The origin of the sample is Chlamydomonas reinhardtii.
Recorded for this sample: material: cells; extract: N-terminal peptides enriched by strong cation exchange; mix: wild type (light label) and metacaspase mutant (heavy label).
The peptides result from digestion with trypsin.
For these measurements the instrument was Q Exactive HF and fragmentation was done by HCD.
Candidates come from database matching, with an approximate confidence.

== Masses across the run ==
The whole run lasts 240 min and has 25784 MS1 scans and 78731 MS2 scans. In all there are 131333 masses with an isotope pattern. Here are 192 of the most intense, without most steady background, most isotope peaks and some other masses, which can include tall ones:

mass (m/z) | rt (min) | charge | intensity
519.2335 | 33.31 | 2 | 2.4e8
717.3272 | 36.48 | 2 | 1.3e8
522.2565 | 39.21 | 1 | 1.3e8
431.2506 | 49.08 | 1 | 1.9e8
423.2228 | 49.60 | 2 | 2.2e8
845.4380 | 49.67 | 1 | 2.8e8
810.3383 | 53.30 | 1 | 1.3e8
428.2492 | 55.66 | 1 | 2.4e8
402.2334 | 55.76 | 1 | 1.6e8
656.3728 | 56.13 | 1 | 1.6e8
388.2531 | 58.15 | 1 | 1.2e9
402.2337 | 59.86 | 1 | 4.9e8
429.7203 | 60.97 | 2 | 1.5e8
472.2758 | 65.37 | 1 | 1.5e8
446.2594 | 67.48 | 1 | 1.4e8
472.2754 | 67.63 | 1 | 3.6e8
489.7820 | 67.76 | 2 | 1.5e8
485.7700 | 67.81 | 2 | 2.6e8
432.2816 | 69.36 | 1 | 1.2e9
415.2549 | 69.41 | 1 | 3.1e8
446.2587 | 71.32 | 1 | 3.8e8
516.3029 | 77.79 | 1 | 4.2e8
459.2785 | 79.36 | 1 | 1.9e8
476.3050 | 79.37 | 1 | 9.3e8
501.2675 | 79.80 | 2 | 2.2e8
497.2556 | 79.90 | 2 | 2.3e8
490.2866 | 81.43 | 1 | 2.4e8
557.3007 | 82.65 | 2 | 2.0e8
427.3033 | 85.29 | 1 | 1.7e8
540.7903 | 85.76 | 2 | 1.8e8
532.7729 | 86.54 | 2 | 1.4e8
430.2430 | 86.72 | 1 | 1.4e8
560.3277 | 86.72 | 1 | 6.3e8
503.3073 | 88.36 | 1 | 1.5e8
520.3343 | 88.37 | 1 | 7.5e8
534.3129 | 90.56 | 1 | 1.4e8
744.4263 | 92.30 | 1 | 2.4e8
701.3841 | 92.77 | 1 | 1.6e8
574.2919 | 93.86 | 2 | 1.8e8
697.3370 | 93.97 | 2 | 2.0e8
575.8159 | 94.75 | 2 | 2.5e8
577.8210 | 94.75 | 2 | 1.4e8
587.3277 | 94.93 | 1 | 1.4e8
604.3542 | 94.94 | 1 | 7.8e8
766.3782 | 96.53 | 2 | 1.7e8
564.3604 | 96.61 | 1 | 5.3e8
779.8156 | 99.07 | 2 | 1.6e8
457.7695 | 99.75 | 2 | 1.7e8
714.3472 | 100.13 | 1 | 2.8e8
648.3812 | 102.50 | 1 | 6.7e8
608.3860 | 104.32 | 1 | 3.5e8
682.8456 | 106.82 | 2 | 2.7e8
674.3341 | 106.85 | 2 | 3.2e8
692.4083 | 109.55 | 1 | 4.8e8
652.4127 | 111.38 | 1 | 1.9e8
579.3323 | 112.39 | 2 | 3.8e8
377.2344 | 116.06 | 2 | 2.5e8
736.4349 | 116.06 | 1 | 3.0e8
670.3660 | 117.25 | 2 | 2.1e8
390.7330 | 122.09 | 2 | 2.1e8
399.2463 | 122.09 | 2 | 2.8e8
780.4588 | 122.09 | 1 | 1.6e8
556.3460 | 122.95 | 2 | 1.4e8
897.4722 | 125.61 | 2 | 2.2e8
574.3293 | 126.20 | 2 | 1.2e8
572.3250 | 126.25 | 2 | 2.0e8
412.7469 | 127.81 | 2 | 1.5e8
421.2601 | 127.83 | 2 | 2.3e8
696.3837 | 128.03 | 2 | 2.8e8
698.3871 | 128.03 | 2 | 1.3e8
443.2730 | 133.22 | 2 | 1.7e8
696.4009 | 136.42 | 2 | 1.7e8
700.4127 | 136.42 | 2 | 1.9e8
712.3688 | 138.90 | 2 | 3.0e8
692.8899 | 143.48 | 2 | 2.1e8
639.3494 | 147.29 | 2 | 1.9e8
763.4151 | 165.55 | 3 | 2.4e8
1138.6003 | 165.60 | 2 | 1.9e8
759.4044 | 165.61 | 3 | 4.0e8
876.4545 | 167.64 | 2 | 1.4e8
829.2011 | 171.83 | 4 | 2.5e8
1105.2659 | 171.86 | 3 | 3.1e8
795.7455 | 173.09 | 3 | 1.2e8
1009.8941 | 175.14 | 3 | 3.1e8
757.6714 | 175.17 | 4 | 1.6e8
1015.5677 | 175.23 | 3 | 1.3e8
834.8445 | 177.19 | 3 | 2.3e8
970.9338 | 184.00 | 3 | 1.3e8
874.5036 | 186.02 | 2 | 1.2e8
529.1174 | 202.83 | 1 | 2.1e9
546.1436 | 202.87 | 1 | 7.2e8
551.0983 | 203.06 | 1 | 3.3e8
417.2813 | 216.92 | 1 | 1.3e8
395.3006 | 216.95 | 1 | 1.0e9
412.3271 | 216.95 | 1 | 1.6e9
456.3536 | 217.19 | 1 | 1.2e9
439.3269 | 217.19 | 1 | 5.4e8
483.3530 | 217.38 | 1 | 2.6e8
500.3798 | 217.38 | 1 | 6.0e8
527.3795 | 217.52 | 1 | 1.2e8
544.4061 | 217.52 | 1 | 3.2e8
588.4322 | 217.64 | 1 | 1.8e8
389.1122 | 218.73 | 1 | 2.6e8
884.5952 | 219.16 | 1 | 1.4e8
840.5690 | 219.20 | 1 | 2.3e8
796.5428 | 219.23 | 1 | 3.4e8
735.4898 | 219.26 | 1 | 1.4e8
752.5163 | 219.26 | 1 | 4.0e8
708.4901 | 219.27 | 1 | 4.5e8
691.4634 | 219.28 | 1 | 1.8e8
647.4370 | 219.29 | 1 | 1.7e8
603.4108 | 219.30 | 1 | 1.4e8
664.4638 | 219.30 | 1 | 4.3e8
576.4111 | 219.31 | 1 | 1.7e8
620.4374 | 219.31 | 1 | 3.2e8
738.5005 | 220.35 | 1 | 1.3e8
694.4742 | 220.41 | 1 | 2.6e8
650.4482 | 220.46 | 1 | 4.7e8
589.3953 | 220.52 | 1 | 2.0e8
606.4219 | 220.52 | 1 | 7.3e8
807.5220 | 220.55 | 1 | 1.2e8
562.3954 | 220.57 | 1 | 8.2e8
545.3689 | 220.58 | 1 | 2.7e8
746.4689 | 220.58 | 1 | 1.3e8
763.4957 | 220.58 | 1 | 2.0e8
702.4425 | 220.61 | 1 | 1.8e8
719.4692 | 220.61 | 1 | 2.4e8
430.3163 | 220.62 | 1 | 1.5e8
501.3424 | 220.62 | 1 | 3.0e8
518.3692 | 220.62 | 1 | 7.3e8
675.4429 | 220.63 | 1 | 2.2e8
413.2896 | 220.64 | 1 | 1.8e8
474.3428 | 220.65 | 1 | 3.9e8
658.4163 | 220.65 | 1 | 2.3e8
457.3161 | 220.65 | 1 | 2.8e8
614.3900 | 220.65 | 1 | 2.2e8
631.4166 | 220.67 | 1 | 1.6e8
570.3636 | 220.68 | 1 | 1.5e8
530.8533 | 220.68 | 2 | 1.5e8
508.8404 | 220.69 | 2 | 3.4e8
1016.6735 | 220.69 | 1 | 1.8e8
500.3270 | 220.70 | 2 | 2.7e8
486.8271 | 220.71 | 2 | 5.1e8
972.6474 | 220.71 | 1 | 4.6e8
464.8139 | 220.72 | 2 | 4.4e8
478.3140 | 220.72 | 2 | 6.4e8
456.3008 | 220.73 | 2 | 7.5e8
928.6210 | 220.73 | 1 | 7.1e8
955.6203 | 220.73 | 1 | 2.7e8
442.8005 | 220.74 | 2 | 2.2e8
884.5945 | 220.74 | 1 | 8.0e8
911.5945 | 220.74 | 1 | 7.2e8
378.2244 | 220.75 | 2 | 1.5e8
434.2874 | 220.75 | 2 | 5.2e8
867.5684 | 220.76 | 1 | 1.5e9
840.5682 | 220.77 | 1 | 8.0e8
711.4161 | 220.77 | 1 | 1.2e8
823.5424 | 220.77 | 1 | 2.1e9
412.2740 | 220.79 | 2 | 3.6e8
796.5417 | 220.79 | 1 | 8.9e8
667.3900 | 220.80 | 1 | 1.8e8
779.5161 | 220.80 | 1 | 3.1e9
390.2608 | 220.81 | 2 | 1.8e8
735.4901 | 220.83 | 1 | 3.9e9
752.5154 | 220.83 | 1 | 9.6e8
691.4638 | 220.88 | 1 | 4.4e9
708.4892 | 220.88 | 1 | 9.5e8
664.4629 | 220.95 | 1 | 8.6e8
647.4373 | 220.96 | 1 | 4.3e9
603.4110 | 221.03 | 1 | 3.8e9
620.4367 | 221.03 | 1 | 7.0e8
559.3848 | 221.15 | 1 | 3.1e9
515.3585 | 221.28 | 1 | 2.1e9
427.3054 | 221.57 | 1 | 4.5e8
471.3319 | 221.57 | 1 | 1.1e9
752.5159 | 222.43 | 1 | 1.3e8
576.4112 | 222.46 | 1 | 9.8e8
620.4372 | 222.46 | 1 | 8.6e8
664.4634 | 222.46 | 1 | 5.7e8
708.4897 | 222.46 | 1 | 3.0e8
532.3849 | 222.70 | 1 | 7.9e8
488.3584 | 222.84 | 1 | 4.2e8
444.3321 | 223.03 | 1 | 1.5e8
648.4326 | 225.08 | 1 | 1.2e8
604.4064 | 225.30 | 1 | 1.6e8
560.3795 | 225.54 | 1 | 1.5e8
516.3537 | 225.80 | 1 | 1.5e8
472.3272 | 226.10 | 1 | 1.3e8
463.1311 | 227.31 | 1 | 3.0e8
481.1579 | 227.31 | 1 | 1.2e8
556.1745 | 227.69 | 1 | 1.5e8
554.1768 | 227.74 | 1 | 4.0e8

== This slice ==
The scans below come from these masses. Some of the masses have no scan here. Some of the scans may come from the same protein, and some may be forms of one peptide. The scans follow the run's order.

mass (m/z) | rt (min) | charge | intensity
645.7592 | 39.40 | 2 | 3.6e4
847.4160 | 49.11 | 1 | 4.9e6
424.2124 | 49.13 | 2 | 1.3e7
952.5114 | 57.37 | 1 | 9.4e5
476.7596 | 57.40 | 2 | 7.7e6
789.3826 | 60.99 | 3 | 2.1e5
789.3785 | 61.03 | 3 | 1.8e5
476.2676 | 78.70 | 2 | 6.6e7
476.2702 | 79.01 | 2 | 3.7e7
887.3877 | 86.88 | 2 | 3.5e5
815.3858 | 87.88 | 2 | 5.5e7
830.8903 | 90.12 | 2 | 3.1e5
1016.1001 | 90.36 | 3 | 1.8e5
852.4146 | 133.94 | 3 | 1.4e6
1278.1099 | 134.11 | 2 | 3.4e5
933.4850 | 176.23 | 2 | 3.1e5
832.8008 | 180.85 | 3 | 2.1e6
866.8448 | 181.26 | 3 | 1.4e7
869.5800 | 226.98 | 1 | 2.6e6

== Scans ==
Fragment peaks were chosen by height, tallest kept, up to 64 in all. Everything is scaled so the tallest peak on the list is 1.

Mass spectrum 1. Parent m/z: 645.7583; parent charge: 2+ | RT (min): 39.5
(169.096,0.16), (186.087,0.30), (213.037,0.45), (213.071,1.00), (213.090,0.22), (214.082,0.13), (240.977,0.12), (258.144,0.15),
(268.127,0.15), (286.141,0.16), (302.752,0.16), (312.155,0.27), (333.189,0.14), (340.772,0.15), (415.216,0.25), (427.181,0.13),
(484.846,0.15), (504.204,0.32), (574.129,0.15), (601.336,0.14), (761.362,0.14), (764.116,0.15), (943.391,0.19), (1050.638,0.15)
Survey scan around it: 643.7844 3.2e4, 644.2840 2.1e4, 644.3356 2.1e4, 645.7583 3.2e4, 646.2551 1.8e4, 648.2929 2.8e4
Top candidate: unknown

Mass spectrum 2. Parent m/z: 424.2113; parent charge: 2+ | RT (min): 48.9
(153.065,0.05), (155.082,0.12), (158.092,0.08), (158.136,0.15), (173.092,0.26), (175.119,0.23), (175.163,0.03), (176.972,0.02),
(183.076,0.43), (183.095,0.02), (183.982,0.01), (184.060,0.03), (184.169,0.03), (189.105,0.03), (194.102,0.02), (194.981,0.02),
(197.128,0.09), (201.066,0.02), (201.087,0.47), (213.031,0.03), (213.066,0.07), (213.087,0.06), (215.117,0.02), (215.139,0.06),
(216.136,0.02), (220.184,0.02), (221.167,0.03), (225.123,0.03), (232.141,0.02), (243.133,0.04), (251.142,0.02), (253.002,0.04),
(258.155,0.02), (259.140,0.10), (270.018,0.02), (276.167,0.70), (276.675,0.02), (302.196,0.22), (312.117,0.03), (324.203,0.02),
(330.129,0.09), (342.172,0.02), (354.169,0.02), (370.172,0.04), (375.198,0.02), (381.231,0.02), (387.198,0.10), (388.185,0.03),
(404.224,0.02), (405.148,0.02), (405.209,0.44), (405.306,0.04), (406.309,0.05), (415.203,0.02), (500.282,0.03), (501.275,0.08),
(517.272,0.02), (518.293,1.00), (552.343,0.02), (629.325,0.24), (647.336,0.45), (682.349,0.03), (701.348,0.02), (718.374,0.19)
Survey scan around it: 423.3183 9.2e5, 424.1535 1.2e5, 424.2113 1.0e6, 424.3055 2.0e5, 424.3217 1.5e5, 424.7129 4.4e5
Top candidate: [Acetyl]-SAELETR (0.98)
From: Uncharacterized protein (CHLRE_02g097650v5, A8I274)
Peak assignments: y4 518.293 | y2 276.167 | b2 201.087 | y5 647.336 | y3 405.209 | b2-H2O 183.076 | a2 173.092 | y5-H2O 629.325 | y1 175.119 | y6 718.374 | y3-H2O 387.198 | y2-NH3 259.140 | b3 330.129 | y1-NH3 158.092 | int. EL-CO 215.139 | int. EL 243.133 | y3-NH3 388.185 | int. EL-H2O 225.123 | b3-H2O 312.117 | y4-H2O 500.282 | y6-NH3 701.348 | y2-H2O 258.155 | precursor-H2O²⁺ 415.203

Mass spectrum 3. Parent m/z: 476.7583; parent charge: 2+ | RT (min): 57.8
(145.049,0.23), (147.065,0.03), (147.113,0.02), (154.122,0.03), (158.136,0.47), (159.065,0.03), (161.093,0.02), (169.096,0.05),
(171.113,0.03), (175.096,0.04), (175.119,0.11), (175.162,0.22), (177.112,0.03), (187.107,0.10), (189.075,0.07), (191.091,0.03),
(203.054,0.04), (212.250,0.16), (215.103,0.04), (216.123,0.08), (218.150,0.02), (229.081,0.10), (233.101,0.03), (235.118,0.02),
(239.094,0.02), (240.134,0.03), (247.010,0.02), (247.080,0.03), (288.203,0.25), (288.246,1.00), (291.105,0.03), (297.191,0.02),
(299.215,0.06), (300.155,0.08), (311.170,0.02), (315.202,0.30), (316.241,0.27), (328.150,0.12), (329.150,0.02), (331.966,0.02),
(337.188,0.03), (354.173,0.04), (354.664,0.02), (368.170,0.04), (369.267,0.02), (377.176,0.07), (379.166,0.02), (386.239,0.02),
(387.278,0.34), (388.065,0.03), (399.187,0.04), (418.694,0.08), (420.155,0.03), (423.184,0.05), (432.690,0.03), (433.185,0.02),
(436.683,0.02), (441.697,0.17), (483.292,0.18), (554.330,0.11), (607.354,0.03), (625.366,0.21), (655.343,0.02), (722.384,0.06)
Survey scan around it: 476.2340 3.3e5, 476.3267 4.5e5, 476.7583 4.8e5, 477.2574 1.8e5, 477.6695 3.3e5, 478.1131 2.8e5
Top candidate: [Acetyl]-ADVAAPAPAK (0.99)
From: Histone H1 (ch1, Q39576)
Peak assignments: y3 315.202 | y7 625.366 | y5 483.292 | b3 328.150 | y6 554.330 | b2 229.081 | a3 300.155 | b4 399.187 | int. AAP 240.134 | int. APAP 337.188 | y1 147.113 | y4 386.239 | y3-H2O 297.191 | int. AAPA 311.170 | y2 218.150

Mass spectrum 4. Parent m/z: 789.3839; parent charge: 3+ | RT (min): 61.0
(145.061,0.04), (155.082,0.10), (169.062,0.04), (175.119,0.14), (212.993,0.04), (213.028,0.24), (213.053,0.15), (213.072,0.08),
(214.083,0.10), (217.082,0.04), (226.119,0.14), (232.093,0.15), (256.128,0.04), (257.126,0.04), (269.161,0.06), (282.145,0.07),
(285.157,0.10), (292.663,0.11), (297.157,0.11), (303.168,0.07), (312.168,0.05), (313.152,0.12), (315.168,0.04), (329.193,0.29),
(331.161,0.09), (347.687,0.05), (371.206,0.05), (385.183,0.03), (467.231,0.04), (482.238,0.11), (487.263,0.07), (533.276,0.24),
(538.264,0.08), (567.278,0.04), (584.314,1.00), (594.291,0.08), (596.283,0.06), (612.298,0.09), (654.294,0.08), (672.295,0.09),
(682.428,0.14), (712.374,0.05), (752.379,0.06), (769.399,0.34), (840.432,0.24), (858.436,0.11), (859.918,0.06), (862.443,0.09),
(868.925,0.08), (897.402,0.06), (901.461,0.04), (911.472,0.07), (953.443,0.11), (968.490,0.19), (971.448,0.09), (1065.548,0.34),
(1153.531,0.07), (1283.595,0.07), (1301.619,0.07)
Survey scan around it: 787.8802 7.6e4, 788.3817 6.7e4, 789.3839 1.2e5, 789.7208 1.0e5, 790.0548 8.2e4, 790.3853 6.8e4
Top candidate: SGSVPTTPGGTASGGSPGAAGQPGTPGR (0.99)
From: EF-hand domain-containing protein (CHLRE_06g306700v5, A0A2K3DRD3)
Peak assignments: y6 584.314 | y8 769.399 | y12 1065.548 | y3 329.193 | y9 840.432 | y12²⁺ 533.276 | y11 968.490 | b3 232.093 | y1 175.119 | int. QP 226.119 | b4-H2O 313.152 | int. PGAA 297.157 | y6²⁺ 292.663 | int. PGAAGQ 482.238 | int. PG 155.082 | b3-H2O 214.083 | b7-H2O 612.298 | b4 331.161 | y21²⁺ 868.925 | b16-H2O 1283.595 | y10 911.472 | a4 303.168 | y5 487.263 | y21-H2O²⁺ 859.918 | y8-NH3 752.379 | y7 712.374 | y7-H2O²⁺ 347.687 | y3-NH3 312.168 | int. TPG 256.128 | b2 145.061 | int. AGQ 257.126

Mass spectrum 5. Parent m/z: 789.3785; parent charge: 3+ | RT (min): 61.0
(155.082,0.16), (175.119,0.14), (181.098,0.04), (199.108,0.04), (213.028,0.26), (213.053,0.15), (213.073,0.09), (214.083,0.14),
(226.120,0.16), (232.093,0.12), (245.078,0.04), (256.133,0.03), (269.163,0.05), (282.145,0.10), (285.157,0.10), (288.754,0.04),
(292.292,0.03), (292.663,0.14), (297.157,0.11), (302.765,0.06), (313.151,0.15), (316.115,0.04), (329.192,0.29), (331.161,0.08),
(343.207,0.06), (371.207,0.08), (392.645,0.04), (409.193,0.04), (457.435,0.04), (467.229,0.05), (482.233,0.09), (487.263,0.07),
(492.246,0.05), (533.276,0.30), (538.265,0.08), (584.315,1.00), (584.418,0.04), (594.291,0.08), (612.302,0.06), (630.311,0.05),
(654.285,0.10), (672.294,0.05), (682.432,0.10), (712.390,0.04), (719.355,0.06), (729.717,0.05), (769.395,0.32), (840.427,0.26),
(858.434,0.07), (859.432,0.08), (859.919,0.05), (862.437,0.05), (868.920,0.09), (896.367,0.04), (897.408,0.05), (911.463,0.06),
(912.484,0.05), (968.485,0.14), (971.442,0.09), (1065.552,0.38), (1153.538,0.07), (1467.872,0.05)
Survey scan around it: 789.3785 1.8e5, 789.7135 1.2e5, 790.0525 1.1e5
The same precursor as scan 4 and at about the same time. The peaks in common include that scan's y6²⁺, y8, y9, y10, y11, y12, y12²⁺ and y21²⁺.
Top candidate: SGSVPTTPGGTASGGSPGAAGQPGTPGR (0.90)
From: EF-hand domain-containing protein (CHLRE_06g306700v5, A0A2K3DRD3)
Peak assignments: y6 584.315 | y12 1065.552 | y8 769.395 | y12²⁺ 533.276 | y3 329.192 | y9 840.427 | int. PG 155.082 | int. QP 226.120 | b4-H2O 313.151 | b3-H2O 214.083 | y11 968.485 | y6²⁺ 292.663 | y1 175.119 | b3 232.093 | int. PGAA 297.157 | y21²⁺ 868.920 | int. PGAAGQ 482.233 | b4 331.161 | y5 487.263 | b7-H2O 612.302 | y10 911.463 | y21-H2O²⁺ 859.919 | b7 630.311 | int. PT-H2O 181.098 | int. PT 199.108

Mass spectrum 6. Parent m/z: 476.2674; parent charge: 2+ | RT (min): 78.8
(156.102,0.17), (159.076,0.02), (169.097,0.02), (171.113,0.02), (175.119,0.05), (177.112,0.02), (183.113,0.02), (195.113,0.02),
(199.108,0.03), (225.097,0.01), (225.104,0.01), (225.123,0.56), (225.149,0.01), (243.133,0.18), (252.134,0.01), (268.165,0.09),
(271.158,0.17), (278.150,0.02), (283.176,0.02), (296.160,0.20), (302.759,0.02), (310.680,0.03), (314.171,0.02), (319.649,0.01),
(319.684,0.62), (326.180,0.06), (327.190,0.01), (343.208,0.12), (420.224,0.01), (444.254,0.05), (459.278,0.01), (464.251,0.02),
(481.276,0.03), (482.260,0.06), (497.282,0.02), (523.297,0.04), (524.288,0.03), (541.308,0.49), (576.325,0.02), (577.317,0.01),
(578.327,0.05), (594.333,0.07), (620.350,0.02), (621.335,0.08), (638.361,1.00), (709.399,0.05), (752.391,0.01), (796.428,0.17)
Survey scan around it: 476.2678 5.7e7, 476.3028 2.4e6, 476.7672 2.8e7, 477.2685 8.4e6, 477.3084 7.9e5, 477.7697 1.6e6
Top candidate: unidentified

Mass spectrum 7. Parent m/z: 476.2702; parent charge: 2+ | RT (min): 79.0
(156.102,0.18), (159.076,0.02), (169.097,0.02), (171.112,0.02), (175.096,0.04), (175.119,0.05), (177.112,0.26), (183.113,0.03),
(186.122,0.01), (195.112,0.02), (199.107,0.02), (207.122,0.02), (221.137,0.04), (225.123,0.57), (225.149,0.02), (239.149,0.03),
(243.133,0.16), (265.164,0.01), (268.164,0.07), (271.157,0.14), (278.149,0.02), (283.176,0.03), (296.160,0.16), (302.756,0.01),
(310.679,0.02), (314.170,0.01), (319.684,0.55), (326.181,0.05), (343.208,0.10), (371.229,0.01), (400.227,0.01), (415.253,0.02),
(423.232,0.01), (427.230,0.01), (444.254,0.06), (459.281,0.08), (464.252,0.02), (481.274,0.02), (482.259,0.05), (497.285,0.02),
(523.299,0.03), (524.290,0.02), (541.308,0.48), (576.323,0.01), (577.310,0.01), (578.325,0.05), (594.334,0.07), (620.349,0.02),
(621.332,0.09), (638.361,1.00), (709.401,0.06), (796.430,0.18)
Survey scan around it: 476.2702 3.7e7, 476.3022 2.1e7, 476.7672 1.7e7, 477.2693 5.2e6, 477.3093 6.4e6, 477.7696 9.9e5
Top candidate: unidentified

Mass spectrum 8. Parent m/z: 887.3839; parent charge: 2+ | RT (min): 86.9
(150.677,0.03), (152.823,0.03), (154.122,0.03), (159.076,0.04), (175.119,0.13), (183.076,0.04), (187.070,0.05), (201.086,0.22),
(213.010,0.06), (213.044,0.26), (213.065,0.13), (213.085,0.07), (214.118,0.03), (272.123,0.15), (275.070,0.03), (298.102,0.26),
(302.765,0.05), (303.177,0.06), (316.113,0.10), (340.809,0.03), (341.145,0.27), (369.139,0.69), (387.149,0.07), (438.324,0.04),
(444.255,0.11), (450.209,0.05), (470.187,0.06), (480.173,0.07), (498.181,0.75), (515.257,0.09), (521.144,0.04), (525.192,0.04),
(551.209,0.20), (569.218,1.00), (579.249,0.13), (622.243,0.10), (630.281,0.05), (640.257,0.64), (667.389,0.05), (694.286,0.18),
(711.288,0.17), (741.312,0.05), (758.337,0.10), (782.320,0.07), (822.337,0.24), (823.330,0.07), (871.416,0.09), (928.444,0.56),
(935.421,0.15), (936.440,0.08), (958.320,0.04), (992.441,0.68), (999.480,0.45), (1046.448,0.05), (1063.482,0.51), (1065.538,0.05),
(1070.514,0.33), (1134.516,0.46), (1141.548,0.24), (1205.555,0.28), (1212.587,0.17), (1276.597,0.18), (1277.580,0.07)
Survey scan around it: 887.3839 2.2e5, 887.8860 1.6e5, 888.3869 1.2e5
Top candidate: [Gln->pyro-Glu]-QADAEAAAAGLQDEM[Oxidation]QR (0.99)
From: GRIP domain-containing protein (CHLRE_02g076100v5, A0A2K3E064)
Peak assignments: b6 569.218 | b5 498.181 | b4 369.139 | y8 992.441 | b7 640.257 | y8-CH4SO 928.444 | y9 1063.482 | y10 1134.516 | y9-CH4SO 999.480 | y10-CH4SO 1070.514 | y11 1205.555 | a4 341.145 | b3 298.102 | y11-CH4SO 1141.548 | y6 822.337 | int. AE 201.086 | b6-H2O 551.209 | y12 1276.597 | y5 694.286 | y12-CH4SO 1212.587 | b8 711.288 | y7 935.421 | int. AEA 272.123 | y4 579.249 | y1 175.119 | b7-H2O 622.243 | int. DAE 316.113 | y6-CH4SO 758.337 | y4-CH4SO 515.257 | int. ADAE 387.149 | b5-H2O 480.173 | b9 782.320 | a5 470.187 | y2 303.177 | y3 450.209 | int. AD 187.070 | y12-NH3²⁺ 630.281 | y9-NH3 1046.448 | b2 183.076 | int. AD-CO 159.076 | int. AAA 214.118

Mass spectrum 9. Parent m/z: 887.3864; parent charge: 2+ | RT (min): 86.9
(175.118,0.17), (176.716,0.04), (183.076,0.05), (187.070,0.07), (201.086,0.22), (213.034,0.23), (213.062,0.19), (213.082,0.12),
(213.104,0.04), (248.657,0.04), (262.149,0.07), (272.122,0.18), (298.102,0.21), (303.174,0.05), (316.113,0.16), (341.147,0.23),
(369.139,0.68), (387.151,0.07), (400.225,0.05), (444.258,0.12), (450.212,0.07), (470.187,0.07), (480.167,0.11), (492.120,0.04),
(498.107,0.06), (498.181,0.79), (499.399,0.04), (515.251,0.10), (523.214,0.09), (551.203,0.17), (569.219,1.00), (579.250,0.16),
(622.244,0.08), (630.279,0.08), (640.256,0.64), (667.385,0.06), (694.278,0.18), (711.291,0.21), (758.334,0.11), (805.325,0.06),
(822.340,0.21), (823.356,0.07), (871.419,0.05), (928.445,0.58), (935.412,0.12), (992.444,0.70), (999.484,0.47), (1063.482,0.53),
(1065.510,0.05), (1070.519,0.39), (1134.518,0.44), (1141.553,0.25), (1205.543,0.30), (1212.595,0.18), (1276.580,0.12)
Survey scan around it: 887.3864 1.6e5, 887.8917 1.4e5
Same precursor as scan 8 and at about the same time. The peaks in common include that scan's y5, y6, y7, y8, y9, y10, y11 and y12.
Top candidate: [Gln->pyro-Glu]-QADAEAAAAGLQDEM[Oxidation]QR (0.99)
From: GRIP domain-containing protein (CHLRE_02g076100v5, A0A2K3E064)
Peak assignments: b6 569.219 | b5 498.181 | y8 992.444 | b4 369.139 | b7 640.256 | y8-CH4SO 928.445 | y9 1063.482 | y9-CH4SO 999.484 | y10 1134.518 | y10-CH4SO 1070.519 | y11 1205.543 | y11-CH4SO 1141.553 | a4 341.147 | int. AE 201.086 | b3 298.102 | b8 711.291 | y6 822.340 | int. AEA 272.122 | y12-CH4SO 1212.595 | y5 694.278 | y1 175.118 | b6-H2O 551.203 | int. DAE 316.113 | y4 579.250 | y12 1276.580 | y7 935.412 | y6-CH4SO 758.334 | b5-H2O 480.167 | y4-CH4SO 515.251 | b7-H2O 622.244 | y12-NH3²⁺ 630.279 | y16-NH3²⁺ 823.356 | y3 450.212 | int. AD 187.070 | a5 470.187 | int. ADAE 387.151 | y7-CH4SO 871.419 | b2 183.076 | y2 303.174

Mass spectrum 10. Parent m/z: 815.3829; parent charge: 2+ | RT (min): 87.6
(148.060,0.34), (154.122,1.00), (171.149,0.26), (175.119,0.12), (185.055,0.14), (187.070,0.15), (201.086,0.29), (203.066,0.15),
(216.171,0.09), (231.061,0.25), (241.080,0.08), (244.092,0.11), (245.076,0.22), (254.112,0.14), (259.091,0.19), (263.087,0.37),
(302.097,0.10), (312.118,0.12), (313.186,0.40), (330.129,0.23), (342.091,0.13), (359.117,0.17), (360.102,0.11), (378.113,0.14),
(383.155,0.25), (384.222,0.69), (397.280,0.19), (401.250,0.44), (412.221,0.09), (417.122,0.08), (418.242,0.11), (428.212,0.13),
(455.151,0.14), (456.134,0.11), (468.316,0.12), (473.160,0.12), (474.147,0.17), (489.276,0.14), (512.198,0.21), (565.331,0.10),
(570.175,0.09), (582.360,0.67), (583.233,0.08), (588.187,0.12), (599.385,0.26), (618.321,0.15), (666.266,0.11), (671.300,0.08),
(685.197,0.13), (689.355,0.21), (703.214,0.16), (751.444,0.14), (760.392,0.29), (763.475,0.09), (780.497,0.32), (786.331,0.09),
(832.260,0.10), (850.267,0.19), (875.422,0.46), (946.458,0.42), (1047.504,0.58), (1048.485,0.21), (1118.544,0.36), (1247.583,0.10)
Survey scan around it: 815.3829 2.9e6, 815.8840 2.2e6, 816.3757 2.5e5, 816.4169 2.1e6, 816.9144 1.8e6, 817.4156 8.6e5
Top candidate: [Gln->pyro-Glu]-QAAEEATADAAEATAAR (0.90)
From: GRIP domain-containing protein (CHLRE_02g076100v5, A0A2K3E064)
Peak assignments: y11 1047.504 | y9 875.422 | y10 946.458 | y12 1118.544 | y8 760.392 | b4 383.155 | int. AEE 330.129 | y7 689.355 | b5 512.198 | y6 618.321 | y5 489.276 | b3 254.112 | y1 175.119 | int. AEE-H2O 312.118 | b7-H2O 666.266 | y4 418.242 | y13 1247.583 | b6 583.233

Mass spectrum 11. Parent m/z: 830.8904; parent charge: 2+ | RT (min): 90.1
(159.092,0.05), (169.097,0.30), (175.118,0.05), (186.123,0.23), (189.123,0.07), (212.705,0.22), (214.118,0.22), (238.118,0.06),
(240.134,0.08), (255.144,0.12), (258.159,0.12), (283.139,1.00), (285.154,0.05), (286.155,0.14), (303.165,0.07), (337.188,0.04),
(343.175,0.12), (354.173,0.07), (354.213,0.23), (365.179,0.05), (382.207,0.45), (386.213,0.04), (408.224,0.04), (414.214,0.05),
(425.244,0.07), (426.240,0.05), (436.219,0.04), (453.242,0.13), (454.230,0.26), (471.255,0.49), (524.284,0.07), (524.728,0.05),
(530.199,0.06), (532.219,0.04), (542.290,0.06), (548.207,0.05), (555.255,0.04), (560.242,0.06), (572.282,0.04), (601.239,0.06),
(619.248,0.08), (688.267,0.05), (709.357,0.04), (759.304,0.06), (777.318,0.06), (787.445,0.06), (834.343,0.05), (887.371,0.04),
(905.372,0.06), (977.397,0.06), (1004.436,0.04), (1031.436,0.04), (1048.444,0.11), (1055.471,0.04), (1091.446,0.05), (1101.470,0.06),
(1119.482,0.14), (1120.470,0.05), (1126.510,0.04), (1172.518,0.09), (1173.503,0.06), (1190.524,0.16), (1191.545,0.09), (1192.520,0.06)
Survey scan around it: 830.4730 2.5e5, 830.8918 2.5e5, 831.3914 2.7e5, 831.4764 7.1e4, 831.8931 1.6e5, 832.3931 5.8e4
Top candidate: VWGASASGM[Oxidation]GGAAAPANVA (0.99)
From: EF-hand domain-containing protein (CHLRE_06g306700v5, A0A2K3DRD3)
Peak assignments: int. PAN 283.139 | y5 471.255 | int. PANV 382.207 | y5-NH3 454.230 | int. AAA 214.118 | b14 1190.524 | b2 286.155 | b13 1119.482 | b3 343.175 | a2 258.159 | b12 1048.444 | b14-H2O 1172.518 | int. AAP 240.134 | y2 189.123 | y3 303.165 | y6 542.290 | b13-H2O 1101.470 | W immonium 159.092 | y3-H2O 285.154 | b4 414.214 | b6 572.282

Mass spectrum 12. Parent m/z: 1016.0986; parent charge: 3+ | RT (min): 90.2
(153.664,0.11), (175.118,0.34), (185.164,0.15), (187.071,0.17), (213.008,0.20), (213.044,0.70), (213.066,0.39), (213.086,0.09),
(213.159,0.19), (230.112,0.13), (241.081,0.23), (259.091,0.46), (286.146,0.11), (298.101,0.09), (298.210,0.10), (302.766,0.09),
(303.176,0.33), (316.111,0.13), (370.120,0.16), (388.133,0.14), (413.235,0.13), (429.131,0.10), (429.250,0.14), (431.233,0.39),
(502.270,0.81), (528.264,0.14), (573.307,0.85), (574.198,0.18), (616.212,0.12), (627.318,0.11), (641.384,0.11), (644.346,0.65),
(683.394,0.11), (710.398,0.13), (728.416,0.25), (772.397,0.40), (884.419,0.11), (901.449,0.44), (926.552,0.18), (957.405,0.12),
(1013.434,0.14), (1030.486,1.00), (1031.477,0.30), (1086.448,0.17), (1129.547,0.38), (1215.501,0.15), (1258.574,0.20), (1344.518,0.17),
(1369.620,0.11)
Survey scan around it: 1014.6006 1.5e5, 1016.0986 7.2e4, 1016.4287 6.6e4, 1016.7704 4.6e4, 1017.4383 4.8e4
Top candidate: VIEADGGGEEEEEGEEEEVEEQAAAQQR (0.99)
From: HRDC domain-containing protein (CHLRE_12g512250v5, A0A2K3D2H5)
Peak assignments: y9 1030.486 | y5 573.307 | y4 502.270 | y6 644.346 | int. EE 259.091 | y8 901.449 | y7 772.397 | y3 431.233 | y10 1129.547 | y1 175.118 | y2 303.176 | int. EE-H2O 241.081 | y11 1258.574 | b2 213.159 | int. AD 187.071 | b11 1086.448 | b13 1344.518 | int. EEE-H2O 370.120 | a2 185.164 | b12 1215.501 | b5 528.264 | int. EEE 388.133 | int. EAD 316.111 | b4 413.235 | b10 957.405 | y2-NH3 286.146 | y12-H2O 1369.620 | y8-NH3 884.419 | y6-NH3 627.318 | int. EAD-H2O 298.101

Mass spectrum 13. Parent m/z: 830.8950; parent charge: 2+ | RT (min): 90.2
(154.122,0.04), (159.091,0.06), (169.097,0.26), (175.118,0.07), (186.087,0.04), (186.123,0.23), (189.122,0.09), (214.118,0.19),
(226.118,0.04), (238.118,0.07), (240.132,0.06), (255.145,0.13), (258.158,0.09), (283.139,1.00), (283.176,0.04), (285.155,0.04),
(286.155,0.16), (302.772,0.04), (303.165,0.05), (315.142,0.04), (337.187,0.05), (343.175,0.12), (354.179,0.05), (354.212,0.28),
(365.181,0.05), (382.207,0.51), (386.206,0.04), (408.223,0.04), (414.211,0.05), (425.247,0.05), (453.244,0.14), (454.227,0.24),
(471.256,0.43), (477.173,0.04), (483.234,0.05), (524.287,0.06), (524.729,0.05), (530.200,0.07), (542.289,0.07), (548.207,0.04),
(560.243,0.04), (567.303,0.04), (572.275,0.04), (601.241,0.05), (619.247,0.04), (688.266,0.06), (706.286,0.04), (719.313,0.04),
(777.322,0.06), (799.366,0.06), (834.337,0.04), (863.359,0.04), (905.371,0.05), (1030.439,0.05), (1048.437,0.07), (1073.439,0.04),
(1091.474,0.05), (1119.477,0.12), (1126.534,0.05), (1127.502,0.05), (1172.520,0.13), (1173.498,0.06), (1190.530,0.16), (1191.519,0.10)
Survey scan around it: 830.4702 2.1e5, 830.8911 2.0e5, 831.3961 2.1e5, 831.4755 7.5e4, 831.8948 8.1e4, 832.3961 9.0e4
The same precursor as scan 11 and at about the same time. Shared peaks include scan 11's b6, b12, b13, b14, y2, y3, y5 and y6.
Top candidate: VWGASASGM[Oxidation]GGAAAPANVA (0.99)
From: EF-hand domain-containing protein (CHLRE_06g306700v5, A0A2K3DRD3)
Peak assignments: int. PAN 283.139 | int. PANV 382.207 | y5 471.256 | y5-NH3 454.227 | int. AAA 214.118 | b2 286.155 | b14 1190.530 | b14-H2O 1172.520 | b3 343.175 | b13 1119.477 | a2 258.158 | y2 189.122 | b12 1048.437 | y6 542.289 | W immonium 159.091 | b9-CH4SO 799.366 | int. AAP 240.132 | y3 303.165 | b5-H2O 483.234 | b4 414.211 | b12-H2O 1030.439 | y3-H2O 285.155 | int. WGA 315.142 | int. GGA 186.087 | b6 572.275 | b9 863.359

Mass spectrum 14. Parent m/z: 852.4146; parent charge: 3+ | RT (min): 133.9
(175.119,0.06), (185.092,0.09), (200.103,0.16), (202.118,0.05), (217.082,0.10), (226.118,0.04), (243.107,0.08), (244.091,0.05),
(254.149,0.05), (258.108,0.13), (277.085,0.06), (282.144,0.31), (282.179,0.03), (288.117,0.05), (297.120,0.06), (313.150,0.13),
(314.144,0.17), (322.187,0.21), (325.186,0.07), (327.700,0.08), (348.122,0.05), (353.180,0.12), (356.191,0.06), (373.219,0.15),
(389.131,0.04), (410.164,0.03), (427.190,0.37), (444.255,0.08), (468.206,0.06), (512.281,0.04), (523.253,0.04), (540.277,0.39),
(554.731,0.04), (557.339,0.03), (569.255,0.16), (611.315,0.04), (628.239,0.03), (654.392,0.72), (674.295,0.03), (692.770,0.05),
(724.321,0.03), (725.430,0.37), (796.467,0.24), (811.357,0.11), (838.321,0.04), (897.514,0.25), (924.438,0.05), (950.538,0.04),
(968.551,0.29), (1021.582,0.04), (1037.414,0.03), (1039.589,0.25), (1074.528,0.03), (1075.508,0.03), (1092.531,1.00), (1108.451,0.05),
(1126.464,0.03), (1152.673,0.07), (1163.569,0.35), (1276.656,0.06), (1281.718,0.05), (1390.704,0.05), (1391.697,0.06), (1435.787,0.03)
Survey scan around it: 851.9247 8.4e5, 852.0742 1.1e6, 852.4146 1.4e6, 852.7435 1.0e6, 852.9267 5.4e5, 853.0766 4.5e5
Top candidate: QVAADTGDDAQAMELAATAAPLAPTR (0.90)
From: SAP domain-containing protein (CHLRE_15g635650v5, A0A0M5MUP5)
Peak assignments: y6 654.392 | y7 725.430 | b3-NH3 282.144 | y10 968.551 | y11 1039.589 | y9 897.514 | y8 796.467 | b6-NH3 569.255 | int. AQ 200.103 | y3 373.219 | int. AAD 258.108 | b4-NH3 353.180 | int. DT 217.082 | y4 444.255 | y6²⁺ 327.700 | y12 1152.673 | y3-NH3 356.191 | b5-NH3 468.206 | y1 175.119 | y13 1281.718 | int. ADT 288.117 | y11-H2O 1021.582 | int. DTGD 389.131 | y10-H2O 950.538 | int. APL 282.179 | y5 557.339 | b12-NH3 1126.464

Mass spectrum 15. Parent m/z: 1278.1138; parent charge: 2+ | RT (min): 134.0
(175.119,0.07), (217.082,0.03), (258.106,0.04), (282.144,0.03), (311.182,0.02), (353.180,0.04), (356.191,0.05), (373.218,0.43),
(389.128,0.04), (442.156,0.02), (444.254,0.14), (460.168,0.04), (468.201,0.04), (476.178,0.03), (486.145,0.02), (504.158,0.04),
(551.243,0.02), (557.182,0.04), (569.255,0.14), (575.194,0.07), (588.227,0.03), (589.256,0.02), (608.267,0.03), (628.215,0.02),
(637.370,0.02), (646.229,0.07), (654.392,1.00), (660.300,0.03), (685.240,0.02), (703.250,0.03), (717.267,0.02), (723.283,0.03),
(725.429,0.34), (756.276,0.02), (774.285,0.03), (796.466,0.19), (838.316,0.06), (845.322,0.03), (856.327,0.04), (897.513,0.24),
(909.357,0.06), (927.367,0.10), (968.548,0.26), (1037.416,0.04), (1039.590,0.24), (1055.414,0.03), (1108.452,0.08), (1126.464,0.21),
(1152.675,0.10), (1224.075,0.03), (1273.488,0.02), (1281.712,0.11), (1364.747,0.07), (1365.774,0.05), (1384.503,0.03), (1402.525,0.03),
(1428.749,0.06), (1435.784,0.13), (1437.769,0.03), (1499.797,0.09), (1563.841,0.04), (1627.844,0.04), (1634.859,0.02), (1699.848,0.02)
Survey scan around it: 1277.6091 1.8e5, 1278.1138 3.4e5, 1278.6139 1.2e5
Same neutral mass as scan 14, at another charge and at about the same time. The peaks in common include that scan's y6, y7, y8, y9, y10, y11, y12 and y13.
Top candidate: QVAADTGDDAQAMELAATAAPLAPTR (0.90)
From: SAP domain-containing protein (CHLRE_15g635650v5, A0A0M5MUP5)
Peak assignments: y6 654.392 | y3 373.218 | y7 725.429 | y10 968.548 | y9 897.513 | y11 1039.590 | b12-NH3 1126.464 | y8 796.466 | y4 444.254 | b6-NH3 569.255 | y13 1281.712 | y12 1152.675 | b10-NH3 927.367 | y1 175.119 | y3-NH3 356.191 | int. DTGD 389.128 | b4-NH3 353.180 | int. AAD 258.106 | b9-NH3 856.327 | int. DT 217.082 | b3-NH3 282.144 | y6-NH3 637.370

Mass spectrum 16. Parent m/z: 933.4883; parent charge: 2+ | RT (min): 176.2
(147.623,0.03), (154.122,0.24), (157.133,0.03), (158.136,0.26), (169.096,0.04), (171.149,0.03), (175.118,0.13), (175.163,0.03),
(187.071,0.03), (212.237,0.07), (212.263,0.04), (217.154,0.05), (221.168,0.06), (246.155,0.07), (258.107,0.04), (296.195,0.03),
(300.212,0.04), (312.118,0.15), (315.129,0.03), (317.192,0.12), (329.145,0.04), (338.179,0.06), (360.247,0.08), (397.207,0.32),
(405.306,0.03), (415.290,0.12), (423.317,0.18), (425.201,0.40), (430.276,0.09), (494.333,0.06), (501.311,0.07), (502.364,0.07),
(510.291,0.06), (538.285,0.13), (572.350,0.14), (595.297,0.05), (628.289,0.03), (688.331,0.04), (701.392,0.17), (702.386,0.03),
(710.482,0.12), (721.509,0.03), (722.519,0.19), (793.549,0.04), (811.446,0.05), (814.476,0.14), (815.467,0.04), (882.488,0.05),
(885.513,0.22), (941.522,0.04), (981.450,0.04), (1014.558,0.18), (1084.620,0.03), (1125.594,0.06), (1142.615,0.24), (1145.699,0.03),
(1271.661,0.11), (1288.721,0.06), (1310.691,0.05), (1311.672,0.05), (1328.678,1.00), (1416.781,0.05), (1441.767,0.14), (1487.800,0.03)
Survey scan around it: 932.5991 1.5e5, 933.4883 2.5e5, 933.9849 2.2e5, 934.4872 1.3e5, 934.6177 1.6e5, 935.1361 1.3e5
Top candidate: [Gln->pyro-Glu]-QEALIGEQEALEAALAAR (0.99)
From: GRIP domain-containing protein (CHLRE_02g076100v5, A0A2K3E064)
Peak assignments: y13 1328.678 | b4 425.201 | a4 397.207 | y11 1142.615 | y9 885.513 | y10 1014.558 | y7 701.392 | b3 312.118 | y6 572.350 | y8 814.476 | y14 1441.767 | y1 175.118 | b5 538.285 | y3 317.192 | y12 1271.661 | y4 430.276 | y5 501.311 | y2 246.155 | a5 510.291 | y11-NH3 1125.594 | b9 981.450 | int. EQ 258.107 | int. QEA 329.145 | int. GEQ 315.129 | int. GE 187.071

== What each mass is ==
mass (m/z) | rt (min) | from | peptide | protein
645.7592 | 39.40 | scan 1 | unassigned | -
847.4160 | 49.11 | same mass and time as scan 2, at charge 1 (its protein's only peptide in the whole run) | [Acetyl]-SAELETR | Uncharacterized protein (A8I274) (rests on one peptide)
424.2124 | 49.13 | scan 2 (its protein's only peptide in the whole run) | [Acetyl]-SAELETR | Uncharacterized protein (A8I274) (rests on one peptide)
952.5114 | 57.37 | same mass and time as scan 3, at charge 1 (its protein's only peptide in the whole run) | [Acetyl]-ADVAAPAPAK | ch1 (rests on one peptide)
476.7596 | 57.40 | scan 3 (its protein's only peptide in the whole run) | [Acetyl]-ADVAAPAPAK | ch1 (rests on one peptide)
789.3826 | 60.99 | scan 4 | SGSVPTTPGGTASGGSPGAAGQPGTPGR | EF-hand domain-containing protein (A0A2K3DRD3)
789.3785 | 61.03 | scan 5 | SGSVPTTPGGTASGGSPGAAGQPGTPGR | EF-hand domain-containing protein (A0A2K3DRD3)
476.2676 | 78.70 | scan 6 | unassigned | -
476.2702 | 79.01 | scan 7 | unassigned | -
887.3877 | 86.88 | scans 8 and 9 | [Gln->pyro-Glu]-QADAEAAAAGLQDEM[Oxidation]QR | GRIP domain-containing protein (A0A2K3E064)
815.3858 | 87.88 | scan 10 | [Gln->pyro-Glu]-QAAEEATADAAEATAAR | GRIP domain-containing protein (A0A2K3E064)
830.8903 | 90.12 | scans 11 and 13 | VWGASASGM[Oxidation]GGAAAPANVA | EF-hand domain-containing protein (A0A2K3DRD3)
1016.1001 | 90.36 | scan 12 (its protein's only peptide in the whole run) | VIEADGGGEEEEEGEEEEVEEQAAAQQR | HRDC domain-containing protein (A0A2K3D2H5) (rests on one peptide)
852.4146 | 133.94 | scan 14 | QVAADTGDDAQAMELAATAAPLAPTR | SAP domain-containing protein (A0A0M5MUP5)
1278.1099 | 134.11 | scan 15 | QVAADTGDDAQAMELAATAAPLAPTR | SAP domain-containing protein (A0A0M5MUP5)
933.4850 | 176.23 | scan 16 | [Gln->pyro-Glu]-QEALIGEQEALEAALAAR | GRIP domain-containing protein (A0A2K3E064)
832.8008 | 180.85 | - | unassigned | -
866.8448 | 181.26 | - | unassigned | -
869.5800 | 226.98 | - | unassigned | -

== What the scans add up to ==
- Scans 4, 5, 11 and 13: 2 peptides of EF-hand domain-containing protein (CHLRE_06g306700v5, A0A2K3DRD3). These scans cover residues 211-257 of its 257 residues.
- Scans 8, 9, 10 and 16: 3 peptides of GRIP domain-containing protein (CHLRE_02g076100v5, A0A2K3E064). These scans cover residues 443-459, 873-890 and 2156-2172 of its 2488 residues.